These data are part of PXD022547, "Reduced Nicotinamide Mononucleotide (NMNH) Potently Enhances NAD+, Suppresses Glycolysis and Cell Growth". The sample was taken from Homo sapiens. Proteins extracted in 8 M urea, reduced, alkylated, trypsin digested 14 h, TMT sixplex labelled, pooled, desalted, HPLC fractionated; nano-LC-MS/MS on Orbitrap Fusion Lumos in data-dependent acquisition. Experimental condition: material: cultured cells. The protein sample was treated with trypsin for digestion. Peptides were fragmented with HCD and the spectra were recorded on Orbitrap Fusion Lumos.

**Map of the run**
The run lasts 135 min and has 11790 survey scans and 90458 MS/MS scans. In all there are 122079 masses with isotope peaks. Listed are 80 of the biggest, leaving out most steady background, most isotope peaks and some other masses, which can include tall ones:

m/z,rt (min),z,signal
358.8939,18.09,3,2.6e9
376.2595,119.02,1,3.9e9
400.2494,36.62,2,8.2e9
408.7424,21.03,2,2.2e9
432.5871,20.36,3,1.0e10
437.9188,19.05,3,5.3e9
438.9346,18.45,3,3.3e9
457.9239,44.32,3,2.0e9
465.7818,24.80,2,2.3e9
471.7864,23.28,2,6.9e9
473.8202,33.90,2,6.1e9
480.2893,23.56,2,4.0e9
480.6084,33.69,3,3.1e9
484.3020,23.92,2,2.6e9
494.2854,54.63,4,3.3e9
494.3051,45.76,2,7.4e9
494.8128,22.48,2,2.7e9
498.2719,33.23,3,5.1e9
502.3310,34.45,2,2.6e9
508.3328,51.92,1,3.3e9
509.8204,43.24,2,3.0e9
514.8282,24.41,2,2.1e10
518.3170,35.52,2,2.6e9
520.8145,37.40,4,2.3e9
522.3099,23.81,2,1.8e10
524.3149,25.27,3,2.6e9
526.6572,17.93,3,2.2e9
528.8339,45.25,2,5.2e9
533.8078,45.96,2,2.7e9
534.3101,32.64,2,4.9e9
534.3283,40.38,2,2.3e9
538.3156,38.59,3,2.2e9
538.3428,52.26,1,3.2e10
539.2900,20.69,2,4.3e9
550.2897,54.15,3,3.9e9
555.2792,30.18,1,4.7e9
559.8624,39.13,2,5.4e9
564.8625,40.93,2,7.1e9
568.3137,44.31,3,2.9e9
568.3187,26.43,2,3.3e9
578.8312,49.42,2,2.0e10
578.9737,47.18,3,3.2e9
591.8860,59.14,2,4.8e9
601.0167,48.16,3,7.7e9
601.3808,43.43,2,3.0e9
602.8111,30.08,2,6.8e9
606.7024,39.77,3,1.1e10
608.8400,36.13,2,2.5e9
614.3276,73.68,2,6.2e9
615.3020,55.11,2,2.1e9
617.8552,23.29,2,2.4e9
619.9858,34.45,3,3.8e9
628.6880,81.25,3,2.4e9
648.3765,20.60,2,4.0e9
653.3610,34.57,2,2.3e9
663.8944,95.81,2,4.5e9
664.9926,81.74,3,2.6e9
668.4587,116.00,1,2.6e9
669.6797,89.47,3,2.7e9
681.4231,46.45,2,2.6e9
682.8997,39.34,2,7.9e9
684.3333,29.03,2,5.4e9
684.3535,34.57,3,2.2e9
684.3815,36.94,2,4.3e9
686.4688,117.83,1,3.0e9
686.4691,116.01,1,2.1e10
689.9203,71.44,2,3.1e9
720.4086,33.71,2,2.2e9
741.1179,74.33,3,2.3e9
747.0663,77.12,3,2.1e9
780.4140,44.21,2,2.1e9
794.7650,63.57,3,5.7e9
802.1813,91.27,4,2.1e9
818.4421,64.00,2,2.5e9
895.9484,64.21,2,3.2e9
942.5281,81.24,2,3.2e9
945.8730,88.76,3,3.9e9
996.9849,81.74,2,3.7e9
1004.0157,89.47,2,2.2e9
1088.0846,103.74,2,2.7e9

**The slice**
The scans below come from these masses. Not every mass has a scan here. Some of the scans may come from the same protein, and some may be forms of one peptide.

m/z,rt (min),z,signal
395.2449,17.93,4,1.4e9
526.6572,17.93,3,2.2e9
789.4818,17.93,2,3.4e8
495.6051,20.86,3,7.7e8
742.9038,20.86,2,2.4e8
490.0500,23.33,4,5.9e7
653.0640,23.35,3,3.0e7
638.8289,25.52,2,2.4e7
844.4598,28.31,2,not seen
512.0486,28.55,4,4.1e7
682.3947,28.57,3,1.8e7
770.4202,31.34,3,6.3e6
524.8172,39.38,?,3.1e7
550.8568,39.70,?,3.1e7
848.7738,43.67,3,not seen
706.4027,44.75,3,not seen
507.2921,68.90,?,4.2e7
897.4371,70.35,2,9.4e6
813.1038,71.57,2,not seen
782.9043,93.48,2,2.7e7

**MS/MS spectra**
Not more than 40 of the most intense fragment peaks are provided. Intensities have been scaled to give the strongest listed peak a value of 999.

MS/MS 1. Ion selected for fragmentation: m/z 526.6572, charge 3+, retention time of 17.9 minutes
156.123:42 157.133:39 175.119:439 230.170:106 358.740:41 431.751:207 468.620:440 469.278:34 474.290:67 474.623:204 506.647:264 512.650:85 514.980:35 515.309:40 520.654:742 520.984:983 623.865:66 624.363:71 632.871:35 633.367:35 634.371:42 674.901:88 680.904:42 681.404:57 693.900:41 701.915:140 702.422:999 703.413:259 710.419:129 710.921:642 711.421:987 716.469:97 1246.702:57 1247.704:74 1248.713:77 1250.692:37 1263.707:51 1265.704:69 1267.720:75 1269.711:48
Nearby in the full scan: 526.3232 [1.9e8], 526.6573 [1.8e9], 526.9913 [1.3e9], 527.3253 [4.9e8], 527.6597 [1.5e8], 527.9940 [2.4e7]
Sequences that fit:
- (tmt)-K(tmt)ESQK(tmt)DR [likely, 75%]
Peak annotations:
175.119 → y1
230.170 → whole tag
358.740 → b2(2+)
431.751 → y5(2+)
520.654 → precursor-18(3+)
520.984 → precursor-17(3+)
702.422 → b6(2+)
716.469 → b2

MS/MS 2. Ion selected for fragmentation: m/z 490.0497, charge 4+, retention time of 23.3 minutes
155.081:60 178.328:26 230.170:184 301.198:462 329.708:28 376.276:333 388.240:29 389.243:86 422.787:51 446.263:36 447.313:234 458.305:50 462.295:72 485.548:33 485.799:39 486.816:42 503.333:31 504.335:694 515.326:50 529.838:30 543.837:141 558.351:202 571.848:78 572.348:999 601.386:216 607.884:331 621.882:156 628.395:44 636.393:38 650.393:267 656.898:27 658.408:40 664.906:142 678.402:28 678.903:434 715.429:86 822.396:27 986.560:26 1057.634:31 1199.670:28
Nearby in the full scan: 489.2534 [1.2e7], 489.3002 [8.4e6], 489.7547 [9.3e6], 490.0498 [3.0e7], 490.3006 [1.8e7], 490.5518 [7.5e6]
Sequences that fit:
- K(tmt)K(tmt)EAGGGGVGGPGAK(tmt) [likely, 80%]
- (tmt)-KK(tmt)EAGGGGVGGPGAK(tmt) [long shot, 20%]
Positional isomers that this scan does not fully resolve.
Peak annotations, assuming the first:
155.081 → GP internal
230.170 → whole tag
301.198 → y4(2+)
329.708 → y5(2+)
376.276 → y1
422.787 → b3(2+)
447.313 → y2
458.305 → b4(2+)
485.548 → precursor-18(4+)
485.799 → precursor-18(4+)+i
486.816 → b5(2+)
504.335 → y3
515.326 → b6(2+)
543.837 → b7(2+)
572.348 → b8(2+)
601.386 → y4
621.882 → b9(2+)
650.393 → b10(2+)
658.408 → y5
678.903 → b11(2+)
715.429 → y6

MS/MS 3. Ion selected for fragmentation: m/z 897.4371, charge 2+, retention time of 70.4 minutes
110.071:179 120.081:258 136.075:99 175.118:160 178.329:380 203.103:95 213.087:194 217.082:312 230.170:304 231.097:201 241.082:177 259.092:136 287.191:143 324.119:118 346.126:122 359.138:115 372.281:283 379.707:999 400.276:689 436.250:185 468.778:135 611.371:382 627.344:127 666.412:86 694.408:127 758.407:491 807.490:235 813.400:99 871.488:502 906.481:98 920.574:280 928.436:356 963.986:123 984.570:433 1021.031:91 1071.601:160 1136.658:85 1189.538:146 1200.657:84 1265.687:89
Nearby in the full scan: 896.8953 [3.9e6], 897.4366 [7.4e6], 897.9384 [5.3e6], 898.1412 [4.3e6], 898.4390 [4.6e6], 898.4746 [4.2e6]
Sequences that fit:
- (tmt)-GIPNM(ox)LLSEEETES [near certain, 99%]
Peak annotations:
217.082 → y2-18
230.170 → whole tag
287.191 → b1
346.126 → SEE internal
359.138 → PNM(ox) internal
372.281 → a2
400.276 → b2
611.371 → b4
694.408 → b5-64
758.407 → b5
807.490 → b6-64
871.488 → b6
920.574 → b7-64
984.570 → b7
1071.601 → b8
1200.657 → b9
1265.687 → b10-64

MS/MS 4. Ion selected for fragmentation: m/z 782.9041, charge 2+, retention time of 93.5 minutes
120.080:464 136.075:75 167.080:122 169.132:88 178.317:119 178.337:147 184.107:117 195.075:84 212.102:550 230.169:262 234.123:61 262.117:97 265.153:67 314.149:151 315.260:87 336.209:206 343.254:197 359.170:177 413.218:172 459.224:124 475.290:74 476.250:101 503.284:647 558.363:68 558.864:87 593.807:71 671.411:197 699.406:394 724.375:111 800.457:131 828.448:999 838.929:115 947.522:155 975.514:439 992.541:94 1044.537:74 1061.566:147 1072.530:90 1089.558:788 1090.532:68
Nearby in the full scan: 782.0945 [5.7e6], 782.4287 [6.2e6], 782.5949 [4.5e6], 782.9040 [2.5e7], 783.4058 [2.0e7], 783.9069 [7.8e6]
Sequences that fit:
- (tmt)-IC(cam)PVEFNPNFV [near certain, 99%]
Peak annotations:
120.080 → imm. F
184.107 → NP-28 internal
212.102 → NP internal
230.169 → whole tag
234.123 → FN-28 internal
262.117 → FN internal
265.153 → y2
315.260 → a1
343.254 → b1
359.170 → FNP internal
459.224 → y4-17
475.290 → a2
476.250 → y4
503.284 → b2
671.411 → a4
699.406 → b4
800.457 → a5
828.448 → b5
947.522 → a6
975.514 → b6
1061.566 → a7
1072.530 → b7-17
1089.558 → b7

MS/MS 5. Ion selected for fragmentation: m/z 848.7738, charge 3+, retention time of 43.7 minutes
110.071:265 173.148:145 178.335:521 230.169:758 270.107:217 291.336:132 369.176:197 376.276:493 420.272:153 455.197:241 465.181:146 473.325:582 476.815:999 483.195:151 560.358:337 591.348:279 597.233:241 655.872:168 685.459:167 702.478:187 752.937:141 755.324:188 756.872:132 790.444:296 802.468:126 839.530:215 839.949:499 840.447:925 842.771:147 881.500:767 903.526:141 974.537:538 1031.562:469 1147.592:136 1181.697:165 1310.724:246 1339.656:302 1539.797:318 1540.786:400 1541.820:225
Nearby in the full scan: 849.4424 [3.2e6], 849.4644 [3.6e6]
Sequences that fit:
- GGSGSHNWGTVK(tmt)DELTESPK(tmt) [near certain, 99%]
Peak annotations:
110.071 → imm. H
230.169 → whole tag
376.276 → y1
455.197 → a6
465.181 → b6-18
473.325 → y2
483.195 → b6
560.358 → y3
597.233 → b7
752.937 → y9(2+)
756.872 → b13(2+)
790.444 → y5
802.468 → y10(2+)
842.771 → precursor-18(3+)
881.500 → y12(2+)
903.526 → y6
974.537 → y13(2+)
1031.562 → y14(2+)
1147.592 → y8

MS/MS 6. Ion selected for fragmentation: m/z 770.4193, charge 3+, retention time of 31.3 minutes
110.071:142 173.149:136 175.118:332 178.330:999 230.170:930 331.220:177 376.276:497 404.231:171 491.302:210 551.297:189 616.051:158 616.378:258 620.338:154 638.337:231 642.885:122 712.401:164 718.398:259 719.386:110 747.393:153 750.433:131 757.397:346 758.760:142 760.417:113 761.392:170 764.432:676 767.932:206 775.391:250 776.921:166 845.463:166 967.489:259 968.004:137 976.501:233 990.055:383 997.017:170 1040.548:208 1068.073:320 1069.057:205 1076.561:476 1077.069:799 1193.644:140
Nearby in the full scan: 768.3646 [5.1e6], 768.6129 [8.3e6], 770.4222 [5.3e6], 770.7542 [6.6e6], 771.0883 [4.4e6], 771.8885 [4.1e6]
Sequences that fit:
- (tmt)-SSFSHYSGLK(tmt)HEDK(tmt) [near certain, 99%]
Peak annotations:
110.071 → imm. H
230.170 → whole tag
376.276 → y1
404.231 → b2
491.302 → y2
551.297 → b3
620.338 → y3
638.337 → b4
642.885 → y7(2+)
747.393 → a5
757.397 → y4
764.432 → precursor-18(3+)
767.932 → y9(2+)
775.391 → b5
776.921 → b10(2+)
845.463 → b11(2+)
967.489 → b13(2+)
997.017 → y13(2+)

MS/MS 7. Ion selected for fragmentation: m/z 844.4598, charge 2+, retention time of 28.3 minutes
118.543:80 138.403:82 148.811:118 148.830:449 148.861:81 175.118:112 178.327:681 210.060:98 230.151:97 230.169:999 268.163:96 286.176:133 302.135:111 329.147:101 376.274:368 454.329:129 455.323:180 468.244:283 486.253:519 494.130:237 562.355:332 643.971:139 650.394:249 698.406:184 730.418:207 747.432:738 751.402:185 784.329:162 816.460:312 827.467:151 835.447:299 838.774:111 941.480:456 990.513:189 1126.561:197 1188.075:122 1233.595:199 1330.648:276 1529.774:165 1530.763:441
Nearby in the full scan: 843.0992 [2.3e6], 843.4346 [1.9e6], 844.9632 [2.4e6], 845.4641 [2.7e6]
Sequences that fit:
- K(tmt)PNEGADGQWK(tmt) [likely, 80%]
Peak annotations:
230.169 → whole tag
376.274 → y1
455.323 → b2
562.355 → y2
698.406 → b4
747.432 → y4
835.447 → precursor-18(2+)
941.480 → b7
990.513 → y7
1126.561 → b9
1233.595 → y9
1330.648 → y10

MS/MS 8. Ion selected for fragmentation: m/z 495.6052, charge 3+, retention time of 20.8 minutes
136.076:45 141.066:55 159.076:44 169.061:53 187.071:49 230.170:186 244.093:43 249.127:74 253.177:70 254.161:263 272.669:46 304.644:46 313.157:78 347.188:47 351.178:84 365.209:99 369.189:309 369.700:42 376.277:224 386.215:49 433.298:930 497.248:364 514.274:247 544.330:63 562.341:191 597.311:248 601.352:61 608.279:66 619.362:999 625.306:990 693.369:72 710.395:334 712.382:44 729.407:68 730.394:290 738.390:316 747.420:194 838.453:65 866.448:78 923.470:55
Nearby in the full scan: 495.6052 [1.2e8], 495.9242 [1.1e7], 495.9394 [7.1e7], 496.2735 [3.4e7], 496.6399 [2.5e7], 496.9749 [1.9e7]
Sequences that fit:
- RPDQQLQGEGK(tmt) [near certain, 99%]
Peak annotations:
159.076 → GE-28 internal
169.061 → GE-18 internal
187.071 → GE internal
230.170 → whole tag
244.093 → DQ internal
249.127 → b4(2+)
254.161 → b2
272.669 → y3-18(2+)
304.644 → b5-17(2+)
313.157 → b5(2+)
351.178 → b3-18
365.209 → y5-18(2+)
369.189 → b3
369.700 → b6(2+)
376.277 → y1
433.298 → y2
497.248 → b4
544.330 → y3-18
562.341 → y3
597.311 → a5
601.352 → y4-18
608.279 → b5-17
619.362 → y4
625.306 → b5
710.395 → a6
729.407 → y5-18
730.394 → y5-17
738.390 → b6
747.420 → y5
838.453 → a7
866.448 → b7
923.470 → b8

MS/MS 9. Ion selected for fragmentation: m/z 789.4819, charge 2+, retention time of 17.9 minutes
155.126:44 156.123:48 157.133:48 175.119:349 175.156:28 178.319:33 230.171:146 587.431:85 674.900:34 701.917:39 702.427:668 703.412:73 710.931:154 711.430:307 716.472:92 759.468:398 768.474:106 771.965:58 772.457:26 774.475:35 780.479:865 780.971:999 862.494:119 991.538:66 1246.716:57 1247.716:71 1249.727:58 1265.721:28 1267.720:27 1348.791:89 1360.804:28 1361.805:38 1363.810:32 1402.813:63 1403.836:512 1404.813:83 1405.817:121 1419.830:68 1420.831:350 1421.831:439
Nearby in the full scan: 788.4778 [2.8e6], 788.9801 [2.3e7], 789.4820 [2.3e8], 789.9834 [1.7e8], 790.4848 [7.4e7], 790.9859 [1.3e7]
Sequences that fit:
- (tmt)-K(tmt)ESQK(tmt)DR [very likely, 85%]
Peak annotations:
175.119 → y1
230.171 → whole tag
587.431 → b1
702.427 → b6(2+)
716.472 → b2
780.479 → precursor-18(2+)
780.971 → precursor-17(2+)
862.494 → y5
991.538 → y6
1403.836 → b6

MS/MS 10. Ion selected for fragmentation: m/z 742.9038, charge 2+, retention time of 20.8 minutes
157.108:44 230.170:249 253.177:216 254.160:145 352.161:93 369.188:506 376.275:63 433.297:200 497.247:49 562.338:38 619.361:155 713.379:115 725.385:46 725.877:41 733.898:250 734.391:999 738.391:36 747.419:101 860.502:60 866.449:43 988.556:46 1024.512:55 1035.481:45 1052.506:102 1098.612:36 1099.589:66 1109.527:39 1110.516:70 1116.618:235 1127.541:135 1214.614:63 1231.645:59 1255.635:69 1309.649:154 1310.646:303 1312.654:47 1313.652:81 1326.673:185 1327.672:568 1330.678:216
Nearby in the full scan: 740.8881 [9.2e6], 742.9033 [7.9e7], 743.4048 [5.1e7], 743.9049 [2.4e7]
Same neutral mass as scan 8, in a different charge state and at about the same time. The peaks in common include scan 8's b4, b6, b7, y1, y2, y3, y4 and y5.
Sequences that fit:
- RPDQQLQGEGK(tmt) [near certain, 99%]
Peak annotations:
230.170 → whole tag
254.160 → b2
352.161 → b3-17
369.188 → b3
376.275 → y1
433.297 → y2
497.247 → b4
562.338 → y3
619.361 → y4
733.898 → precursor-18(2+)
734.391 → precursor-17(2+)
738.391 → b6
747.419 → y5
860.502 → y6
866.449 → b7
988.556 → y7
1024.512 → a9
1035.481 → b9-17
1052.506 → b9
1098.612 → y8-18
1099.589 → y8-17
1109.527 → b10
1116.618 → y8
1214.614 → y9-17
1231.645 → y9

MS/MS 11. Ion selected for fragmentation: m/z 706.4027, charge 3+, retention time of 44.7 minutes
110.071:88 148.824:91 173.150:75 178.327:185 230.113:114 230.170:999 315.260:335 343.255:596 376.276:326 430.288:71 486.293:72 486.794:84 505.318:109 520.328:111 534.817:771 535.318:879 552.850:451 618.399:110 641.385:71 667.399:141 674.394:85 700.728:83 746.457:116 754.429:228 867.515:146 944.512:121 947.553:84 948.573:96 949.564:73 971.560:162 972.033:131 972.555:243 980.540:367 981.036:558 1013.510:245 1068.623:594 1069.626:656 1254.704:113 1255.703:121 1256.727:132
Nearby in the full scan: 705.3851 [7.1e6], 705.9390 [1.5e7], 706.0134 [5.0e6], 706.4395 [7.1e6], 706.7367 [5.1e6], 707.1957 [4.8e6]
Sequences that fit:
- (tmt)-K(lac)PNEGADGQWK(tmt)K(tmt) [toss-up, 40%]
Peak annotations:
230.170 → whole tag
376.276 → y1
430.288 → b1
552.850 → y5(2+)
641.385 → b3
674.394 → y8(2+)
700.728 → precursor-17(3+)
1013.510 → b7

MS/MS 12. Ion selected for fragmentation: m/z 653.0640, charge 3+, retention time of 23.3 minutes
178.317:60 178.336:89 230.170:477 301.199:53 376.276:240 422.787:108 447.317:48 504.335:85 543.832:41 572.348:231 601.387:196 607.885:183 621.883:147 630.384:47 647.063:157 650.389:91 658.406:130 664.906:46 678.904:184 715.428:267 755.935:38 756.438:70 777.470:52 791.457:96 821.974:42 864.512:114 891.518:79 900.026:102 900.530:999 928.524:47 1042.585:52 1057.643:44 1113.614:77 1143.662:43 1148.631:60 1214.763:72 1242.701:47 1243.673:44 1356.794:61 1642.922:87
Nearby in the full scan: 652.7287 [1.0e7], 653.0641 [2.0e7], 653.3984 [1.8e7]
Sequences that fit:
- (tmt)-KK(tmt)EAGGGGVGGPGAK(tmt) [likely, 70%]
- K(tmt)K(tmt)EAGGGGVGGPGAK(tmt) [long shot, 25%]
Positional isomers that this scan does not fully resolve.
Peak annotations, assuming the first:
230.170 → whole tag
301.199 → y4(2+)
376.276 → y1
422.787 → b3(2+)
447.317 → y2
504.335 → y3
543.832 → b7(2+)
572.348 → b8(2+)
601.387 → y4
621.883 → b9(2+)
647.063 → precursor-18(3+)
650.389 → b10(2+)
658.406 → y5
678.904 → b11(2+)
715.428 → y6
755.935 → b13(2+)
791.457 → b14(2+)
1042.585 → y11
1113.614 → y12
1356.794 → b11

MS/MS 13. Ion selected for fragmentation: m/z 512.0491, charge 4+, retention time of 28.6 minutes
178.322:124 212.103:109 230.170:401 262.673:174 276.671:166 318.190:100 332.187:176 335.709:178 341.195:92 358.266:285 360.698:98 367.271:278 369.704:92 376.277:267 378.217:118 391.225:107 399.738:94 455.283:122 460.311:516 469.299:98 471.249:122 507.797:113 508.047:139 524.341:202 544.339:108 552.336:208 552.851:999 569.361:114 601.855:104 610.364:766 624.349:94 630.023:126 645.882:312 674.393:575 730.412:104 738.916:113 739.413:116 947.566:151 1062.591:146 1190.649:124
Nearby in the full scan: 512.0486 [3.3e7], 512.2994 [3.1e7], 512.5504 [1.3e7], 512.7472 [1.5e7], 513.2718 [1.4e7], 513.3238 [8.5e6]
Sequences that fit:
- K(tmt)PNEGADGQWK(tmt)K(tmt) [very likely, 95%]
Peak annotations:
212.103 → PN internal
230.170 → whole tag
276.671 → b3-17(2+)
341.195 → b4-17(2+)
358.266 → y1-18
367.271 → y2(2+)
369.704 → b5-17(2+)
376.277 → y1
378.217 → b5(2+)
460.311 → y3(2+)
471.249 → b7(2+)
507.797 → precursor-17(4+)
508.047 → precursor-17(4+)+i
524.341 → y4(2+)
544.339 → y5-17(2+)
552.336 → b3-17
552.851 → y5(2+)
569.361 → b3
601.855 → y6-17(2+)
610.364 → y6(2+)
645.882 → y7(2+)
674.393 → y8(2+)
738.916 → y9(2+)
739.413 → y9(2+)+i

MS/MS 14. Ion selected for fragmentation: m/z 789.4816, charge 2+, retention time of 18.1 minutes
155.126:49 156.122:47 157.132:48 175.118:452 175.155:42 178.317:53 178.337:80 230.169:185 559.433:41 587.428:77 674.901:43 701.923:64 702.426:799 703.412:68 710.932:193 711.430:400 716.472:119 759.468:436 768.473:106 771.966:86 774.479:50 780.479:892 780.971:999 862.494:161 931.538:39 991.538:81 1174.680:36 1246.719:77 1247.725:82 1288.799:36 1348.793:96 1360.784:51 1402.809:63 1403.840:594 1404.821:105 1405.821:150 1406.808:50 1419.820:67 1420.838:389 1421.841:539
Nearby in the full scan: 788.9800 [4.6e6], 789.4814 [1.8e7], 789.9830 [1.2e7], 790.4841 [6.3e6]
Same precursor as scan 9 and at about the same time. Shared peaks include that scan's b1, b2, b6, b6(2+), y1, y5 and y6.
Sequences that fit:
- (tmt)-K(tmt)ESQK(tmt)DR [very likely, 90%]
Peak annotations:
175.118 → y1
230.169 → whole tag
559.433 → a1
587.428 → b1
702.426 → b6(2+)
716.472 → b2
780.479 → precursor-18(2+)
780.971 → precursor-17(2+)
862.494 → y5
991.538 → y6
1403.840 → b6

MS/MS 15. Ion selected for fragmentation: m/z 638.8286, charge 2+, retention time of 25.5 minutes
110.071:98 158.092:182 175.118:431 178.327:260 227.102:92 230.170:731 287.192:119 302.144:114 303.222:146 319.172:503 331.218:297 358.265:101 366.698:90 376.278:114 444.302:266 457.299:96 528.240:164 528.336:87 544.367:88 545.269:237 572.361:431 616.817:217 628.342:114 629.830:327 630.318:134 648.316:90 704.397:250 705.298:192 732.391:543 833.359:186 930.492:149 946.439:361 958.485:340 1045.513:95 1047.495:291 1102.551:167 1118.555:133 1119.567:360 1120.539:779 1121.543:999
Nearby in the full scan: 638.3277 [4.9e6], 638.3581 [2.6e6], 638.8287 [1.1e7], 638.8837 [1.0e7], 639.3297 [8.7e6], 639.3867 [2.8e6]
Sequences that fit:
- (tmt)-TLQC(cam)PESGR [near certain, 99%]
Peak annotations:
158.092 → y1-17
175.118 → y1
227.102 → PE internal
230.170 → whole tag
302.144 → y3-17
303.222 → a1
319.172 → y3
331.218 → b1
444.302 → b2
528.240 → y5-17
544.367 → a3
545.269 → y5
572.361 → b3
629.830 → precursor-18(2+)
630.318 → precursor-17(2+)
704.397 → a4
705.298 → y6
732.391 → b4
833.359 → y7
930.492 → a6
946.439 → y8
958.485 → b6
1045.513 → b7
1102.551 → b8

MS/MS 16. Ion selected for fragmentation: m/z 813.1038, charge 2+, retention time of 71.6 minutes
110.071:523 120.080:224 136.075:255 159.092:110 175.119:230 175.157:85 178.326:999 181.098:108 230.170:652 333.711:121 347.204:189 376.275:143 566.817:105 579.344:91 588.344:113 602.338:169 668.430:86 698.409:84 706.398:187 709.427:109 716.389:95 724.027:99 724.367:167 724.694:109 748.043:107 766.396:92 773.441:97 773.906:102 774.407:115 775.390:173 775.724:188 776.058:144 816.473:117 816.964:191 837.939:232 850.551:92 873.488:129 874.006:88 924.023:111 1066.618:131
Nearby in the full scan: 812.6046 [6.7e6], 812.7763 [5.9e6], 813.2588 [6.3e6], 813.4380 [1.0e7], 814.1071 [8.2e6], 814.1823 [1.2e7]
Sequences that fit: not identified

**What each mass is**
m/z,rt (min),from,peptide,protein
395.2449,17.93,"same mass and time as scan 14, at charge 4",(tmt)-K(tmt)ESQK(tmt)DR,SERBP1
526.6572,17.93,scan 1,(tmt)-K(tmt)ESQK(tmt)DR (uncertain),"SERBP1, if the peptide is right"
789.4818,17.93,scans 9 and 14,(tmt)-K(tmt)ESQK(tmt)DR,SERBP1
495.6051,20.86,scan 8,RPDQQLQGEGK(tmt),SERBP1
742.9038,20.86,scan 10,RPDQQLQGEGK(tmt),SERBP1
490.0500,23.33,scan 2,K(tmt)K(tmt)EAGGGGVGGPGAK(tmt) (site uncertain),SERBP1
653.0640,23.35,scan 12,(tmt)-KK(tmt)EAGGGGVGGPGAK(tmt) (site uncertain),SERBP1
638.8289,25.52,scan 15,(tmt)-TLQC(cam)PESGR,TRMT112
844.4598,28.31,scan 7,K(tmt)PNEGADGQWK(tmt) (uncertain),"SERBP1, if the peptide is right"
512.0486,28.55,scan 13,K(tmt)PNEGADGQWK(tmt)K(tmt),SERBP1
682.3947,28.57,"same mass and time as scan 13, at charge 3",K(tmt)PNEGADGQWK(tmt)K(tmt),SERBP1
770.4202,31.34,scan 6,(tmt)-SSFSHYSGLK(tmt)HEDK(tmt),SERBP1
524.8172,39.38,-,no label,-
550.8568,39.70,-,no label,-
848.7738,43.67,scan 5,GGSGSHNWGTVK(tmt)DELTESPK(tmt),SERBP1
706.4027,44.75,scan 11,(tmt)-K(lac)PNEGADGQWK(tmt)K(tmt) (only a guess),"SERBP1, if the peptide is right"
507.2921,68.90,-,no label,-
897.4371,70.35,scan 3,(tmt)-GIPNM(ox)LLSEEETES,TRMT112
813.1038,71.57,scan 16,no label,-
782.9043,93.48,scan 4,(tmt)-IC(cam)PVEFNPNFV,TRMT112

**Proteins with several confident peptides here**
- Scans 2, 5, 6, 8, 9, 10, 12, 13 and 14: 6 peptides of SERPINE1 mRNA-binding protein 1 (SERBP1, Q8NC51). These scans cover residues 38-52, 72-78, 112-122, 202-215, 217-236 and 310-321 of its 408 residues. Scans 1, 7 and 11 may belong here too.
- Scans 3, 4 and 15: 3 peptides of Multifunctional methyltransferase subunit TRM112-like protein (TRMT112, Q9UI30). These scans cover residues 32-42, 97-105 and 112-125 of its 125 residues.